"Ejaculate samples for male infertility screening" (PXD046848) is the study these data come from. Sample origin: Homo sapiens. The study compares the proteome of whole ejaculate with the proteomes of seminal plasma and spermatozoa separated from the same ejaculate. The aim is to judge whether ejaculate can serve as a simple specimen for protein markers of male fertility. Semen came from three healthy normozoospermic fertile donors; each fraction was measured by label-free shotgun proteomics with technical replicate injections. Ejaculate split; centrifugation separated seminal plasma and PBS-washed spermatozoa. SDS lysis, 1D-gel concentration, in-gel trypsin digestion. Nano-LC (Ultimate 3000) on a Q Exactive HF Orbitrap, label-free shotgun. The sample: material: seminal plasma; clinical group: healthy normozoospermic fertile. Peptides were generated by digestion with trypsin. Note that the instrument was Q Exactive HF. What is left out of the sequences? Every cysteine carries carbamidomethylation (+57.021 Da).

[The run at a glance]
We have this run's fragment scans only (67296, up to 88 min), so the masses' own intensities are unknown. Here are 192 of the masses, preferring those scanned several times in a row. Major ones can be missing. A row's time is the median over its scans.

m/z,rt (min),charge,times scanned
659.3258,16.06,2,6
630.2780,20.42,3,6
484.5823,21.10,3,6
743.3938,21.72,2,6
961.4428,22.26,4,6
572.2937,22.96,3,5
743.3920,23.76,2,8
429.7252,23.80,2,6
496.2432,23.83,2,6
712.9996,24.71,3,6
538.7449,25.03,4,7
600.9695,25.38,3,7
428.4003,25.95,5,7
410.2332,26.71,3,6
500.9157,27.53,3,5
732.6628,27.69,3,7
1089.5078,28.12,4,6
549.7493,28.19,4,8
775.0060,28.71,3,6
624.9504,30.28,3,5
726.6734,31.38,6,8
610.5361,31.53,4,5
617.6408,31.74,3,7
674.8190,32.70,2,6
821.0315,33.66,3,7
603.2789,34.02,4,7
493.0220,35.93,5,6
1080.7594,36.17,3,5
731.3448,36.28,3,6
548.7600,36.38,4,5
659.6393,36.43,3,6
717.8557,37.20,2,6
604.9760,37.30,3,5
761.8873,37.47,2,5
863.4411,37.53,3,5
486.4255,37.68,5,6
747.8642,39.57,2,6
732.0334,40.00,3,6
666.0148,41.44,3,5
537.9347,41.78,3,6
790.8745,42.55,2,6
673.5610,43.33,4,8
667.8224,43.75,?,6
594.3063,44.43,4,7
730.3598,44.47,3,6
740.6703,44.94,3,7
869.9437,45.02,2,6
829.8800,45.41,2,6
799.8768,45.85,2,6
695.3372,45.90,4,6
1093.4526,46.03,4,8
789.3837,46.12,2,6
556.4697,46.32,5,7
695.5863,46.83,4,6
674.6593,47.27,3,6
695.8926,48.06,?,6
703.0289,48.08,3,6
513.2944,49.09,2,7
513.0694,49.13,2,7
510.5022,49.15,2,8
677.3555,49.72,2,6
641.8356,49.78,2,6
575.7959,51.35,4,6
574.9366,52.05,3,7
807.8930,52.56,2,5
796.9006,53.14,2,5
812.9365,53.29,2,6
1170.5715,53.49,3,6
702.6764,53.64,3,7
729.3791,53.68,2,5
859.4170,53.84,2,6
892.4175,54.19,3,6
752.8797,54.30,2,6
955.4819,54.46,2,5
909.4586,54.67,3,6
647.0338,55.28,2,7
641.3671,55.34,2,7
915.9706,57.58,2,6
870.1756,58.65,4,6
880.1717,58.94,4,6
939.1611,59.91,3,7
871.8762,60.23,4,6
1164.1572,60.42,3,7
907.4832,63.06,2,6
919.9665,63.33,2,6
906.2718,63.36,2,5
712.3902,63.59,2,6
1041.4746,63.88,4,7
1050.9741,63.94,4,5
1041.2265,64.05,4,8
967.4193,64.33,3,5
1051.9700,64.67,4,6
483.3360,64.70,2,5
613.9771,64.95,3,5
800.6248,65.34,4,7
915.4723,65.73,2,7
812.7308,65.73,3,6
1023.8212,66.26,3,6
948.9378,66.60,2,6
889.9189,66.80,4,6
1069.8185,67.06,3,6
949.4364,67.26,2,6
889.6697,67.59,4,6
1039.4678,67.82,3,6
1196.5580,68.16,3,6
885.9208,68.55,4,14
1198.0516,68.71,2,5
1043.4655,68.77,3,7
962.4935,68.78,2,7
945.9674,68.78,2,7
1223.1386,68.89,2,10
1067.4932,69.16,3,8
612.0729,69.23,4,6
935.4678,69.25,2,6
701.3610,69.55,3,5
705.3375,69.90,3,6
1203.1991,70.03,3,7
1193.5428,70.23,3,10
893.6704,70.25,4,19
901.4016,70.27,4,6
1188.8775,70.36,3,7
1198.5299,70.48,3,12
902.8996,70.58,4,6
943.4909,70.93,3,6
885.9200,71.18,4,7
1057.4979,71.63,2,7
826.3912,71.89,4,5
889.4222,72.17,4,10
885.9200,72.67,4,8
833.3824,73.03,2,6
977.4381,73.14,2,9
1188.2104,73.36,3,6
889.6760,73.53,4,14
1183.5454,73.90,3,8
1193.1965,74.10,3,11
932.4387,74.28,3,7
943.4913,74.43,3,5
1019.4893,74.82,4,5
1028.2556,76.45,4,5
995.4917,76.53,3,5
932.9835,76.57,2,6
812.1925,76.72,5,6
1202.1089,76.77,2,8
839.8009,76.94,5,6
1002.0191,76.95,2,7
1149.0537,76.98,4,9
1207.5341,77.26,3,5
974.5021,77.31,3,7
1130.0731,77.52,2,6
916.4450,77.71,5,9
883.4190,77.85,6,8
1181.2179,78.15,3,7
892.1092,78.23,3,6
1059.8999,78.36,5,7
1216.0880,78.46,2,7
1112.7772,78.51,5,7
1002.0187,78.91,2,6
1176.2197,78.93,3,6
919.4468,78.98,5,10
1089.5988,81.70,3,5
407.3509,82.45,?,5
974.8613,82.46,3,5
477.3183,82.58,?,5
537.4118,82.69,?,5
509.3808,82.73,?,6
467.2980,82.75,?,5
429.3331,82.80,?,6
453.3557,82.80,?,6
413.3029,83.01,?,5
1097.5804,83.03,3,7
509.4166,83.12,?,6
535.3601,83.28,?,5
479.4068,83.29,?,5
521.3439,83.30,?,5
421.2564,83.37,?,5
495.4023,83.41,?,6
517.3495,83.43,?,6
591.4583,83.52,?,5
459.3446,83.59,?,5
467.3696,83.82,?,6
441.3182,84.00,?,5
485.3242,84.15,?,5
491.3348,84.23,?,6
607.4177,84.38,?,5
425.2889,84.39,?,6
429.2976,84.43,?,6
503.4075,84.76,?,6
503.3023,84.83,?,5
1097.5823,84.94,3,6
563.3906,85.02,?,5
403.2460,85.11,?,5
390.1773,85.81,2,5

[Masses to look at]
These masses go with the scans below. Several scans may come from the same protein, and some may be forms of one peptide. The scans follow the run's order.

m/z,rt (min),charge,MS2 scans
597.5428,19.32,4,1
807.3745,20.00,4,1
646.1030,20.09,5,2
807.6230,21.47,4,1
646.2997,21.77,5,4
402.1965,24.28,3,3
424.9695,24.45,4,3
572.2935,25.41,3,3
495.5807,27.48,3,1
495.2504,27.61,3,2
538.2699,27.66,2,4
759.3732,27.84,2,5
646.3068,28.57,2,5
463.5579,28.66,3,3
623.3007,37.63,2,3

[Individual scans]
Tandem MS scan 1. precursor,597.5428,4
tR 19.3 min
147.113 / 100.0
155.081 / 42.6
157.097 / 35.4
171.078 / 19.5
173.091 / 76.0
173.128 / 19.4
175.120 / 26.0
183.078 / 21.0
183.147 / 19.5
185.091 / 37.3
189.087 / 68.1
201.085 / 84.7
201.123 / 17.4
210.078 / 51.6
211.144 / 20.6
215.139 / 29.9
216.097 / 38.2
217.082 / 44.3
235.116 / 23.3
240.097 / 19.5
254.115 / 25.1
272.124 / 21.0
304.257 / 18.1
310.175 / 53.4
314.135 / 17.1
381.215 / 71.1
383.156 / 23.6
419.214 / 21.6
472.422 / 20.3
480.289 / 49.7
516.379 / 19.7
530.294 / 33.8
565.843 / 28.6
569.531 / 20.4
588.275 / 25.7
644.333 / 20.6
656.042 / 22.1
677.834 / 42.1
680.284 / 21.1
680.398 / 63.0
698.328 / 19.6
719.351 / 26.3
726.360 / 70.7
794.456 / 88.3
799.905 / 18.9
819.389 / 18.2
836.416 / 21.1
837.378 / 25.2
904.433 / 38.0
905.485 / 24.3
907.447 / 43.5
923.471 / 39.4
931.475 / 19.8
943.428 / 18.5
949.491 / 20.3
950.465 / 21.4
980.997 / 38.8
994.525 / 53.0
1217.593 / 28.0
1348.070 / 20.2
Possible peptides:
1) LPSEFSQFPHGQKGQHYSGQK - 90%
Peak assignments: 147.113 y1, 183.147 a2, 211.144 b2, 677.834 y12 2+, 719.351 y6, 726.360 y13 2+, 799.905 y14 2+, 904.433 y8, 907.447 y16 2+, 1217.593 y11
Further peaks fit a co-eluting peptide: EAAENSLVAYK [z=2] - 272.124 b3, 310.175 y2, 381.215 y3, 680.398 y6, 994.525 y9

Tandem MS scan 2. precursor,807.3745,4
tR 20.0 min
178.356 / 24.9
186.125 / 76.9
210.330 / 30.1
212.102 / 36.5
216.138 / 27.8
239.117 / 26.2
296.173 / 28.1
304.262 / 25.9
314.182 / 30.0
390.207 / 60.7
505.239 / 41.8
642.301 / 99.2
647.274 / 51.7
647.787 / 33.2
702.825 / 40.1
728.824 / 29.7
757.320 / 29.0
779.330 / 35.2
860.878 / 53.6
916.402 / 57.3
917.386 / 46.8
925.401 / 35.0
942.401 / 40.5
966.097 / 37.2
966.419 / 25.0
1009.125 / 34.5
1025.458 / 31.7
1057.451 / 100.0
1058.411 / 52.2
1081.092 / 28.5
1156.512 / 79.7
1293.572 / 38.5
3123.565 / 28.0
Possible peptides:
1) GKQQTESKGSFSIQYTYHVDANDHDQSR - 90%
Peak assignments: 186.125 b2, 216.138 int(SK), 296.173 b3-H2O, 314.182 b3, 390.207 y3, 505.239 y4, 642.301 y5, 647.274 y11 2+, 728.824 y12 2+, 757.320 y6, 779.330 y13 2+, 860.878 y14 2+, 916.402 y15-NH3 2+, 942.401 y8, 1057.451 y9, 1156.512 y10, 1293.572 y11

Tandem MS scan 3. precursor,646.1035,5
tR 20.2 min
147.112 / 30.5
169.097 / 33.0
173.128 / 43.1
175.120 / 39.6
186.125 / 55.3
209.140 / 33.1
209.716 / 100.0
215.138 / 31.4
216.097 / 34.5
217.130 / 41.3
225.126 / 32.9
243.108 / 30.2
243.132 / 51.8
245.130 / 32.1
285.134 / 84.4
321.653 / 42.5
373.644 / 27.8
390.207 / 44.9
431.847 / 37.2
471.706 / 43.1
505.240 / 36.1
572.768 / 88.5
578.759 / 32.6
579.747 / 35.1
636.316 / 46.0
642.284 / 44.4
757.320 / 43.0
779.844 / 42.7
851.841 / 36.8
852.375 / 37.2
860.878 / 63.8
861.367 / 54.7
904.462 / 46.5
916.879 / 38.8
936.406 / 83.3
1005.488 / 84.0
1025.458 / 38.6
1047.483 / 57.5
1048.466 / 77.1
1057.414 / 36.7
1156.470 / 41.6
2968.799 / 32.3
The same neutral mass as scan 2, in a different charge state and at about the same time. Shared peaks include that scan's b2, y3, y4, y6 and y14 2+.
Possible peptides:
1) GKQQTESKGSFSIQYTYHVDANDHDQSR - 90%
Peak assignments: 169.097 b2-NH3, 175.120 y1, 186.125 b2, 321.653 y5 2+, 390.207 y3, 471.706 y8 2+, 505.240 y4, 578.759 y10 2+, 642.284 y5, 757.320 y6, 852.375 y22 3+, 860.878 y14 2+, 1057.414 y9

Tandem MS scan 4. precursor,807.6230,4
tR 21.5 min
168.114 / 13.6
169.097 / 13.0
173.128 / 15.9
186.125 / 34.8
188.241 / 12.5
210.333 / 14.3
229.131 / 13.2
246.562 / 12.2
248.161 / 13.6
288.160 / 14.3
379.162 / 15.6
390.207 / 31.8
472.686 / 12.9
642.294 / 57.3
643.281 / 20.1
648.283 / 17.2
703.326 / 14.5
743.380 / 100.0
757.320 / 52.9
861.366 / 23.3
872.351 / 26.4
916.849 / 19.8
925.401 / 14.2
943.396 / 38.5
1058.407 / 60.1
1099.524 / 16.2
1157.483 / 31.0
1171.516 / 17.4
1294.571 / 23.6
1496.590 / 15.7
Compared with scan 3, the neutral mass is about 0.98 Da heavier. The peaks in common include scan 3's b2, y3, y5 and y6. Moved by the same mass, divided by the ion's charge: scan 3's y9 to 1058.407, y14 2+ to 861.366.
Possible peptides:
1) GKQQTESKGSFSIQYTYHVDAN[+0.9840]DHDQSR - 85%
Peak assignments: 168.114 b2-H2O, 169.097 b2-NH3, 186.125 b2, 379.162 y6 2+, 390.207 y3, 642.294 y5, 757.320 y6, 861.366 y14 2+, 872.351 y7, 925.401 y15 2+, 943.396 y8, 1058.407 y9, 1157.483 y10

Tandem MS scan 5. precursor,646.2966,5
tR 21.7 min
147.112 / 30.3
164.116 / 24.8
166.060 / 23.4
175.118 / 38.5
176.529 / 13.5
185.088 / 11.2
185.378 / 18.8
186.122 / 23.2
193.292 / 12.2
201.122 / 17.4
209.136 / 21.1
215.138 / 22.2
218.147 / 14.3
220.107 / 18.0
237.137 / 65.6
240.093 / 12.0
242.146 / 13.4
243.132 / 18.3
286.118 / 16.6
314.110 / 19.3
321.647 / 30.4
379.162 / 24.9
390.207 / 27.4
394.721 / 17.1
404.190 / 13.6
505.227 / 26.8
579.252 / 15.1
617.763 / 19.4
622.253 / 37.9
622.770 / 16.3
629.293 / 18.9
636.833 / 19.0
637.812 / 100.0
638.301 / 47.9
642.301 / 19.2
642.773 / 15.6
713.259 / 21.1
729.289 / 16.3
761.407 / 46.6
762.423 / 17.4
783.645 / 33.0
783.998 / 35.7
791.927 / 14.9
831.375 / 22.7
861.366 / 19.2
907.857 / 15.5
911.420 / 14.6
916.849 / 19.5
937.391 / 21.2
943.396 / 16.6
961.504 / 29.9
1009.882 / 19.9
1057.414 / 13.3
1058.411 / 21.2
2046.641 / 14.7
The same neutral mass as scan 4, at another charge and at about the same time. Recurring here: scan 4's b2, y3, y5, y6 2+, y8, y9 and y14 2+.
Possible peptides:
1) GKQQTESKGSFSIQYTYHVDAN[+0.9840]DHDQSR - 85%
Peak assignments: 175.118 y1, 186.122 b2, 321.647 y5 2+, 379.162 y6 2+, 390.207 y3, 505.227 y4, 579.252 y10 2+, 642.301 y5, 729.289 y12 2+, 861.366 y14 2+, 943.396 y8, 1058.411 y9

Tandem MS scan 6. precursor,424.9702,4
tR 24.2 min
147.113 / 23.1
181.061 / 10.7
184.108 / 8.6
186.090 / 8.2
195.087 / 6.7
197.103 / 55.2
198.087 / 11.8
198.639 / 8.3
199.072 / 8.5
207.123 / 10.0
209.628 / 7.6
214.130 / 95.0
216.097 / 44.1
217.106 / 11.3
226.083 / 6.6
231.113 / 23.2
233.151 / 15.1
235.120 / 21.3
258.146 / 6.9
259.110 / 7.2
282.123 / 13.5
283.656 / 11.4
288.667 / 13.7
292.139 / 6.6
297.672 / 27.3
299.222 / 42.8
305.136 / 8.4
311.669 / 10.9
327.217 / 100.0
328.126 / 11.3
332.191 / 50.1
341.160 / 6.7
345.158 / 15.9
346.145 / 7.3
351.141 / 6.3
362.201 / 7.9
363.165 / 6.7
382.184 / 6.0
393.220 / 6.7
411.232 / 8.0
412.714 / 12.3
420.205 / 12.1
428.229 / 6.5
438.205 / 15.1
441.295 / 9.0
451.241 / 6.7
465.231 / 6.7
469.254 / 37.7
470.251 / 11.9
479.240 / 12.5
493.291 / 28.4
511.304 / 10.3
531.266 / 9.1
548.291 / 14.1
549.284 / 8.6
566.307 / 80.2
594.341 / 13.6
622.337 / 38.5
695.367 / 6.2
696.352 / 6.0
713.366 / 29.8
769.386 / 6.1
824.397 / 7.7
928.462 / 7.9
Possible peptides:
1) GRLPSE[-18.0106]FSQFPHGQK - 65%
2) GRLPS[-18.0106]EFSQFPHGQK - 25%
Peak assignments under the best match: 147.113 y1, 181.061 int(SE[-18.0106]-H2O), 195.087 int(HG), 197.103 b2-NH3, 198.087 int(SQ-H2O), 199.072 int(SE[-18.0106]), 207.123 int(PH-CO), 214.130 b2, 216.097 int(SQ), 231.113 int(E[-18.0106]F-CO), 235.120 int(PH), 258.146 y2-NH3, 259.110 int(E[-18.0106]F), 283.656 y5 2+, 292.139 int(PHG), 299.222 a3, 311.669 b6 2+, 327.217 b3, 332.191 y3, 345.158 int(FSQ-H2O), 363.165 int(FSQ), 412.714 y7-NH3 2+, 420.205 b8-NH3 2+, 451.241 y4-H2O, 469.254 y4, 493.291 b5-H2O, 511.304 b5, 549.284 y5-NH3, 566.307 y5, 622.337 b6, 696.352 y6-NH3, 713.366 y6, 769.386 b7, 824.397 y7-NH3, 928.462 y8

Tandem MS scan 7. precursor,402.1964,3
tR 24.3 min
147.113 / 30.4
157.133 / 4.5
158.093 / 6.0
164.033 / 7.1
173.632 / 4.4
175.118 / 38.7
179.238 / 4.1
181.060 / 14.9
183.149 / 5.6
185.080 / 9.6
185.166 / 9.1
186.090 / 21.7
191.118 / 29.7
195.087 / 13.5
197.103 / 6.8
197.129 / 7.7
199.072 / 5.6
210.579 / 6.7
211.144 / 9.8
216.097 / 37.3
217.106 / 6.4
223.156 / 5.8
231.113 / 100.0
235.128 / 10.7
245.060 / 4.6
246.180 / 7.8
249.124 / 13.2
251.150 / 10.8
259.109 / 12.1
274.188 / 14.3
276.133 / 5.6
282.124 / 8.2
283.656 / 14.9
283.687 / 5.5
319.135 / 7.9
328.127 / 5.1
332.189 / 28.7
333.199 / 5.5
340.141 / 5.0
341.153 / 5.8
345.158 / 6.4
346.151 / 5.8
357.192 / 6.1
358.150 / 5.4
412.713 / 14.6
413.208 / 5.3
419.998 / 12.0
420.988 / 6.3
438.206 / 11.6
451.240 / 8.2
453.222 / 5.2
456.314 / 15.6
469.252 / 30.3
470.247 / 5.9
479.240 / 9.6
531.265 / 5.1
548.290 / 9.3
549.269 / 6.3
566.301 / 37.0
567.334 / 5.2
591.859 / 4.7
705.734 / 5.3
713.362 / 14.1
Possible peptides:
1) EFSQFPHGQK - 99%
Peak assignments: 147.113 y1, 235.128 y4 2+, 249.124 a2, 259.109 b2-H2O, 283.656 y5 2+, 332.189 y3, 357.192 y6 2+, 412.713 y7-NH3 2+, 451.240 y4-H2O, 469.252 y4, 549.269 y5-NH3, 566.301 y5, 713.362 y6

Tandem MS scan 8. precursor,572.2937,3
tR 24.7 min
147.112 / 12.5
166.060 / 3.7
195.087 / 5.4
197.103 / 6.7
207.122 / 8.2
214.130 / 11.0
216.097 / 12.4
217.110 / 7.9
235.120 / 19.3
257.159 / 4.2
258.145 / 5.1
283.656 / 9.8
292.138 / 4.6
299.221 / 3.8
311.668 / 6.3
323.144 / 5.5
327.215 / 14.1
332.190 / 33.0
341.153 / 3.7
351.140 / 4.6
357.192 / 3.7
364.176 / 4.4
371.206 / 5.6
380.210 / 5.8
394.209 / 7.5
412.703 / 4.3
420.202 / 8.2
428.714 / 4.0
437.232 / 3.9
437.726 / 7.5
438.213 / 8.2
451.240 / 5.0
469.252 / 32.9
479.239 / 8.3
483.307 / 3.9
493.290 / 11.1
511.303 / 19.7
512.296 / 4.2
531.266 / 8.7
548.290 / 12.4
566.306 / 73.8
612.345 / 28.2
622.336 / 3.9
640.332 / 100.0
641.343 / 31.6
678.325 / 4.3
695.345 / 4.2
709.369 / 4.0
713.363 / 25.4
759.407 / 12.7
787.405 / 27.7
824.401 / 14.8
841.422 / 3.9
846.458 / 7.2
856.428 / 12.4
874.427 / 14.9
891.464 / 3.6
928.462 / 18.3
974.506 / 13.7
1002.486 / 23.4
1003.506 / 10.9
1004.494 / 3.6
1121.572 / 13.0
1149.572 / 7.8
Relative to scan 7, this peptide measures about 510.29 Da heavier. Recurring here: scan 7's y1, y3, y4, y5, y5 2+, y6 and y6 2+.
Possible peptides:
1) GRLPSEFSQFPHGQK - 99%
Peak assignments: 147.112 y1, 195.087 int(HG), 197.103 b2-NH3, 207.122 int(PH-CO), 214.130 b2, 216.097 int(SQ), 235.120 int(PH), 257.159 y2-H2O, 258.145 y2-NH3, 283.656 y5 2+, 292.138 int(PHG), 299.221 a3, 311.668 b6-H2O 2+, 323.144 int(HGQ), 327.215 b3, 332.190 y3, 357.192 y6 2+, 394.209 b7 2+, 412.703 y7-NH3 2+, 428.714 b8-H2O 2+, 437.726 b8 2+, 451.240 y4-H2O, 469.252 y4, 493.290 b5-H2O, 511.303 b5, 566.306 y5, 612.345 a6, 622.336 b6-H2O, 640.332 b6, 713.363 y6, 787.405 b7, 824.401 y7-NH3, 841.422 y7, 856.428 b8-H2O, 874.427 b8, 928.462 y8, 974.506 a9, 1002.486 b9, 1121.572 a10, 1149.572 b10

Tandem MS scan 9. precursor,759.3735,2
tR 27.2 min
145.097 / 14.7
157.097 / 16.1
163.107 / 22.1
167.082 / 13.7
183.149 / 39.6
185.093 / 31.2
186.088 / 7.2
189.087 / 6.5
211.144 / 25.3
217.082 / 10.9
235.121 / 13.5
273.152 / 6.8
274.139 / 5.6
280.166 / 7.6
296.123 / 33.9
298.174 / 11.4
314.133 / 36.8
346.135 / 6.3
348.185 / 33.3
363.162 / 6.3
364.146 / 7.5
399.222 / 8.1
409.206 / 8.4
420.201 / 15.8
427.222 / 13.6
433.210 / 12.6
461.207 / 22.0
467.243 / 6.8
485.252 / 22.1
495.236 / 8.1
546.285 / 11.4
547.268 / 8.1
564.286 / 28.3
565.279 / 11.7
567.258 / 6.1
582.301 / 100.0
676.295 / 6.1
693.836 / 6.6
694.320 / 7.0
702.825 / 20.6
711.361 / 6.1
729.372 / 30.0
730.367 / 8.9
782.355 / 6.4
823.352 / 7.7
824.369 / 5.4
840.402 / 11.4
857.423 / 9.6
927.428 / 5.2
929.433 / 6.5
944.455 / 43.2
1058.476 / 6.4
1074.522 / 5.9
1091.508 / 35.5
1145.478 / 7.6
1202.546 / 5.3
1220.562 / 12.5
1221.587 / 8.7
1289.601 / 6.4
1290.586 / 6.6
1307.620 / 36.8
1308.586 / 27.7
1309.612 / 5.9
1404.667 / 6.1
Possible peptides: unassigned

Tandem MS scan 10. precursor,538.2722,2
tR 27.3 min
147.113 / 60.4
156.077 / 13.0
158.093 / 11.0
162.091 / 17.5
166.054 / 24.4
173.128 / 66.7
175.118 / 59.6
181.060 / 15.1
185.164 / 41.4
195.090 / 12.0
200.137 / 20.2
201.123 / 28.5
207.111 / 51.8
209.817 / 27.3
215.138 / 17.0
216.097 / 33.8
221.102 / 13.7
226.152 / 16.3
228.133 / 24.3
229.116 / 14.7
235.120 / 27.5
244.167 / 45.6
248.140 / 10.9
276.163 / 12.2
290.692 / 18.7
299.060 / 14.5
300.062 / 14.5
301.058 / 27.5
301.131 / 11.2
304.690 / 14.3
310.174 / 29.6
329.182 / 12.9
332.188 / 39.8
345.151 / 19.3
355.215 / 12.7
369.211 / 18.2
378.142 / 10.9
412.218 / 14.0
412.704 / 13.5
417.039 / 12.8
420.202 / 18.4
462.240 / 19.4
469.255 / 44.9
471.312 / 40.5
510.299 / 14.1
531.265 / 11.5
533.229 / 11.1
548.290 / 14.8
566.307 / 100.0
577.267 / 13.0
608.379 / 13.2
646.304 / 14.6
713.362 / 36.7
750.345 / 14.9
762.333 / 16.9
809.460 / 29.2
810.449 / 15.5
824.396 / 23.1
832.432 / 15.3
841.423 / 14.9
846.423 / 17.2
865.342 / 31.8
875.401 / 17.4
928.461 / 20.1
Relative to scan 7, the neutral mass is about 129.04 Da lighter. The peaks in common include scan 7's y1, y3, y4, y5 and y6.
Possible peptides:
1) FSQFPHGQK - 99%
Peak assignments: 147.113 y1, 207.111 a2, 332.188 y3, 345.151 b3-H2O, 412.704 y7-NH3 2+, 469.255 y4, 566.307 y5, 713.362 y6, 824.396 y7-NH3, 841.423 y7, 928.461 y8

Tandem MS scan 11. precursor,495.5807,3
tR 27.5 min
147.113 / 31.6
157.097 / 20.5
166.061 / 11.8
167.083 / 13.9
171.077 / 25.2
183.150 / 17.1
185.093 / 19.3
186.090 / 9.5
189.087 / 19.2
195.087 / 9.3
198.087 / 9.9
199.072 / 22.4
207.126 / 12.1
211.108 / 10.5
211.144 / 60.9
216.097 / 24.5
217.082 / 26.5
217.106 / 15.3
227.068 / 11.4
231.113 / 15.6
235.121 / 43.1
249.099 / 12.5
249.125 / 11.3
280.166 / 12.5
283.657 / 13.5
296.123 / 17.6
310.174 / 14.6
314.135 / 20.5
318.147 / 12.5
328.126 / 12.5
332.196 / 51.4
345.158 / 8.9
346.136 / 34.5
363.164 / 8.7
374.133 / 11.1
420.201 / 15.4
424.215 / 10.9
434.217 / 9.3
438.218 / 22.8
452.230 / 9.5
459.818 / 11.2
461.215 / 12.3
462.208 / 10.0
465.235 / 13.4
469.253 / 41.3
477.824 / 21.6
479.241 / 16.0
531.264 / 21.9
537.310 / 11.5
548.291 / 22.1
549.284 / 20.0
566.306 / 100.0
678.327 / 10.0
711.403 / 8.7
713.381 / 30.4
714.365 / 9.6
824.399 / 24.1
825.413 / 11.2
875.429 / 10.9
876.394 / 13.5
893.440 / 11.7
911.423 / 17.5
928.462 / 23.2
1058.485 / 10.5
Relative to scan 8, the neutral mass is about 230.14 Da lighter. Shared peaks include that scan's y1, y3, y4, y5 and y5 2+.
Possible peptides:
1) LPSEFSQ[-17.0265]FPHGQK - 70%
Peak assignments: 147.113 y1, 183.150 a2, 211.144 b2, 280.166 b3-H2O, 283.657 y5 2+, 296.123 int(PSE-H2O), 314.135 int(PSE), 332.196 y3, 420.201 int(PHGQ), 452.230 y4-NH3, 469.253 y4, 549.284 y5-NH3, 566.306 y5, 713.381 y6, 824.399 y7, 893.440 y8-H2O, 911.423 y8, 1058.485 y9

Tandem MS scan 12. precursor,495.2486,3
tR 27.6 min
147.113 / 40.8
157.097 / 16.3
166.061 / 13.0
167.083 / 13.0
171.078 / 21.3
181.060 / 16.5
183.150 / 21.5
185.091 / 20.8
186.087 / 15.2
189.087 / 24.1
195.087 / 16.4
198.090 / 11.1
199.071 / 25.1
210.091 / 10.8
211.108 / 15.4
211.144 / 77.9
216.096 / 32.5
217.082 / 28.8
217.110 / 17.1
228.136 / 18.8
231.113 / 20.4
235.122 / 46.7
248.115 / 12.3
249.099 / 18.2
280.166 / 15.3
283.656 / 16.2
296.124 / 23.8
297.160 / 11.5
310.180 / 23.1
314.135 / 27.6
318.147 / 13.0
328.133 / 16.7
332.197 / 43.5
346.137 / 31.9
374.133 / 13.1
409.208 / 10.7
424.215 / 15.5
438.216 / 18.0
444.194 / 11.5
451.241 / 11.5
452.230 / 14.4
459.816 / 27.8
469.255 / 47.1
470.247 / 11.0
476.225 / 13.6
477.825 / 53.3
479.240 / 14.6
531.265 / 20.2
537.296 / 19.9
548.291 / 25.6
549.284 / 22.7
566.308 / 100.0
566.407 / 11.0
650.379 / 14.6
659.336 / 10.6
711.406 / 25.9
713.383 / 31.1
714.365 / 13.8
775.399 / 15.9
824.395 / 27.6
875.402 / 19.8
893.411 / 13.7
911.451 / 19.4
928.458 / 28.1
Relative to scan 8, this peptide measures about 231.14 Da lighter. Recurring here: that scan's y1, y3, y4, y5, y5 2+ and y8. Shifted by that mass: that scan's b6 to 409.208 (b4 here).
Possible peptides:
1) LPSE[-18.0106]FSQFPHGQK - 50%
2) LPS[-18.0106]EFSQFPHGQK - 30%
3) LPSEFS[-18.0106]QFPHGQK - 5%
Peak assignments under the best match: 147.113 y1, 183.150 a2, 211.144 b2, 280.166 b3-H2O, 283.656 y5 2+, 296.124 int(PSE[-18.0106]), 332.197 y3, 409.208 b4, 451.241 y4-H2O, 452.230 y4-NH3, 469.255 y4, 549.284 y5-NH3, 566.308 y5, 713.383 y6, 824.395 y7-NH3, 911.451 y8-NH3, 928.458 y8

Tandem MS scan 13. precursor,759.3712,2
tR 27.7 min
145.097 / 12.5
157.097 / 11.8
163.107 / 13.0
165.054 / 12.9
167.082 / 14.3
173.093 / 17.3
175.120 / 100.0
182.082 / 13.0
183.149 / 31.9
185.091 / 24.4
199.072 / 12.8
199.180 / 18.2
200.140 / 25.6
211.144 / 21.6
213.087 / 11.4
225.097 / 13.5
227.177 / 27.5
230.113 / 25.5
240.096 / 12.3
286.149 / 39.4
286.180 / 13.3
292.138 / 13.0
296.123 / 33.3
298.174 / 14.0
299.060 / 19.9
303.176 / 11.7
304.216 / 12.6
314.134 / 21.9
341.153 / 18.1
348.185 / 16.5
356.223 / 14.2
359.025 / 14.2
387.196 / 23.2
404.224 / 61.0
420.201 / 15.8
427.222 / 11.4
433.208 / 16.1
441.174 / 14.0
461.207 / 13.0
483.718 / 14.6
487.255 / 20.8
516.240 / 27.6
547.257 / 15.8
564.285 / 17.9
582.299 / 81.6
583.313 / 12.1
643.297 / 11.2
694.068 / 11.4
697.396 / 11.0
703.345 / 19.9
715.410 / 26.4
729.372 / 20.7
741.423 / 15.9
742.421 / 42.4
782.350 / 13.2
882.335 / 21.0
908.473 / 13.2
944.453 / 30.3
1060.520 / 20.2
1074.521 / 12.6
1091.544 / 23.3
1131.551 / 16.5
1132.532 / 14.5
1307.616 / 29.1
Possible peptides: unknown

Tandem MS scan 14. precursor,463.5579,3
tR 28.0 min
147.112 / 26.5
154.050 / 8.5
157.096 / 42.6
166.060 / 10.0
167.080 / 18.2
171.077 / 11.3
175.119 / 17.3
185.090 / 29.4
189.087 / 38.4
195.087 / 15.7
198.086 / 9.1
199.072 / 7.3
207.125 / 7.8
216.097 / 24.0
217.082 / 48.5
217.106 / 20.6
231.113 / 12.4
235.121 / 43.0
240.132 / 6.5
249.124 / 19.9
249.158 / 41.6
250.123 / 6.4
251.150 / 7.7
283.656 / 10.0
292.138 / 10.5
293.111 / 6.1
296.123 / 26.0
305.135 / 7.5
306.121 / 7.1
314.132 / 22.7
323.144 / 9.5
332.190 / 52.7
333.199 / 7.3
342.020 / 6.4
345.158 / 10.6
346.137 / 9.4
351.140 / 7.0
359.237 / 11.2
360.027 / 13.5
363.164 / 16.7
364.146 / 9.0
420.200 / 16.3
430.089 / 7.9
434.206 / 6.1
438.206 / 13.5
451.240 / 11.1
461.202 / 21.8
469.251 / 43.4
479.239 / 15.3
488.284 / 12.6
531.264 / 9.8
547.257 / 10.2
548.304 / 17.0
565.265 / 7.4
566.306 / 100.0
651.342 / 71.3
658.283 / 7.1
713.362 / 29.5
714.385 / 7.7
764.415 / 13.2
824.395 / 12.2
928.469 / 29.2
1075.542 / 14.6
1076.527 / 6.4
Against scan 7, this peptide measures about 184.08 Da heavier. Recurring here: that scan's y1, y3, y4, y5, y5 2+ and y6.
Possible peptides:
1) PSEFSQFPHGQK - 99%
Peak assignments: 147.112 y1, 157.096 a2, 167.080 b2-H2O, 185.090 b2, 189.087 int(SE-CO), 195.087 int(HG), 198.086 int(SQ-H2O), 199.072 int(SE-H2O), 216.097 int(SQ), 217.082 int(SE), 283.656 y5 2+, 292.138 int(PHG), 296.123 b3-H2O, 314.132 b3, 323.144 int(HGQ), 332.190 y3, 345.158 int(FSQ-H2O), 346.137 int(SEF-H2O), 363.164 int(FSQ), 364.146 int(SEF), 420.200 int(PHGQ), 451.240 y4-H2O, 461.202 b4, 469.251 y4, 566.306 y5, 658.283 b6-H2O, 713.362 y6, 824.395 y7-NH3, 928.469 y8, 1075.542 y9

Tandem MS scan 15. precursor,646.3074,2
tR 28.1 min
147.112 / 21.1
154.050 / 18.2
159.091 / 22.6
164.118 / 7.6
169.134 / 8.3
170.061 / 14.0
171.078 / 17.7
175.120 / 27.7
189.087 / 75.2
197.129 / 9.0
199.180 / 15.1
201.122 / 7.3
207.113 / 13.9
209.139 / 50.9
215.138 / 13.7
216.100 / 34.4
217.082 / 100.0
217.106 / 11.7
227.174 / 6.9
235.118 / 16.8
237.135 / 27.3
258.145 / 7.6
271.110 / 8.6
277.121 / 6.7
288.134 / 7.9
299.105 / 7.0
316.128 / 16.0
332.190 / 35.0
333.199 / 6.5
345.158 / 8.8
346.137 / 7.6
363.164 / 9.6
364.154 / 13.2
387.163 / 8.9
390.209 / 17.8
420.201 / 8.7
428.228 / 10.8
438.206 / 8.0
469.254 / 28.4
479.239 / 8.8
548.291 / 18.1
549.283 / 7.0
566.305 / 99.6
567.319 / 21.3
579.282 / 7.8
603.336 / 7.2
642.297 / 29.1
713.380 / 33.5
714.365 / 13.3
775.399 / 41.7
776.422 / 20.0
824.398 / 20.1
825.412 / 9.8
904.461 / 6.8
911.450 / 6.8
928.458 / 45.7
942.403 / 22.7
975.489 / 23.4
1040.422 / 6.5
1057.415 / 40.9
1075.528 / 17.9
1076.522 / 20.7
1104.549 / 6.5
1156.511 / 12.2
Compared with scan 7, this peptide measures about 87.03 Da heavier. The peaks in common include scan 7's y1, y3, y4 and y5.
Possible peptides:
1) SEFSQFPHGQK - 99%
Peak assignments: 147.112 y1, 189.087 a2, 216.100 int(SQ), 217.082 b2, 235.118 int(PH), 258.145 y2-NH3, 277.121 int(EF), 332.190 y3, 345.158 int(FSQ-H2O), 346.137 b3-H2O, 363.164 int(FSQ), 364.154 b3, 420.201 int(PHGQ), 469.254 y4, 549.283 y5-NH3, 566.305 y5, 713.380 y6, 824.398 y7-NH3, 911.450 y8-NH3, 928.458 y8, 942.403 b8-H2O, 1075.528 y9, 1076.522 y9 M+1

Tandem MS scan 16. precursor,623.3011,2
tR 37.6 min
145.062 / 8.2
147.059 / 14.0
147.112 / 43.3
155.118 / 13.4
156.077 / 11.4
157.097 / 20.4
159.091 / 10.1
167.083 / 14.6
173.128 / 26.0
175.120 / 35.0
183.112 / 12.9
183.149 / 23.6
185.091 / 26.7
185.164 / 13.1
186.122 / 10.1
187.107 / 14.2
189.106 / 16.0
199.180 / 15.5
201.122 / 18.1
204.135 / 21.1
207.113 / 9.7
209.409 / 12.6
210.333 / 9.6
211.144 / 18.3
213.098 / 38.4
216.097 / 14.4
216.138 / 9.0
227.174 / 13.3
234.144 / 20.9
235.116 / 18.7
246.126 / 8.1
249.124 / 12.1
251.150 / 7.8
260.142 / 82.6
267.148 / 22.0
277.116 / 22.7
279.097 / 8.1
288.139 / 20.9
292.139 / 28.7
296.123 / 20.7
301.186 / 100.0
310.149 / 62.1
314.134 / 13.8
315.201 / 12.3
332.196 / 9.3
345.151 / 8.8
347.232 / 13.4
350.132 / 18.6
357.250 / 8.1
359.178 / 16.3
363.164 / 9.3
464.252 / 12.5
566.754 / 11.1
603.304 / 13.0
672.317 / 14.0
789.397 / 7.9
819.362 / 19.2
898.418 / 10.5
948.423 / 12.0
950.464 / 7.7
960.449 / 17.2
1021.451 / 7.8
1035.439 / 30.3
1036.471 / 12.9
Possible peptides:
1) LPSEFSQFPHG - 99%
Peak assignments: 183.149 a2, 211.144 b2, 213.098 y2, 292.139 y3-H2O, 310.149 y3, 566.754 y10 2+, 672.317 y6, 819.362 y7, 948.423 y8, 1035.439 y9

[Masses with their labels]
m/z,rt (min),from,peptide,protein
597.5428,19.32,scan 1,LPSEFSQFPHGQKGQHYSGQK,SEMG1
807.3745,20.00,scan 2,GKQQTESKGSFSIQYTYHVDANDHDQSR,SEMG1
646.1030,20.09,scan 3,GKQQTESKGSFSIQYTYHVDANDHDQSR,SEMG1
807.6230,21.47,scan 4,GKQQTESKGSFSIQYTYHVDAN[+0.9840]DHDQSR,SEMG1
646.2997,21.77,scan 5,GKQQTESKGSFSIQYTYHVDAN[+0.9840]DHDQSR,SEMG1
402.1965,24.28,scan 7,EFSQFPHGQK,SEMG1
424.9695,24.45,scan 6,GRLPSE[-18.0106]FSQFPHGQK (site uncertain),SEMG1
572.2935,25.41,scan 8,GRLPSEFSQFPHGQK,SEMG1
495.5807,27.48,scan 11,LPSEFSQ[-17.0265]FPHGQK (uncertain),"SEMG1, if the peptide is right"
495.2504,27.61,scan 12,LPSE[-18.0106]FSQFPHGQK (site uncertain),SEMG1
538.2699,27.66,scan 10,FSQFPHGQK,SEMG1
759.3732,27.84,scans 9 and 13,unlabelled,-
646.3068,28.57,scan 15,SEFSQFPHGQK,SEMG1
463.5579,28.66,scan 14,PSEFSQFPHGQK,SEMG1
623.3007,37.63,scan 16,LPSEFSQFPHG,SEMG1

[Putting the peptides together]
- Scans 1, 2, 3, 4, 5, 6, 7, 8, 10, 12, 14, 15 and 16: 9 peptides of Semenogelin-1 (SEMG1, P04279). These scans cover residues 30-80 of its 462 residues. Scan 11 may belong here too.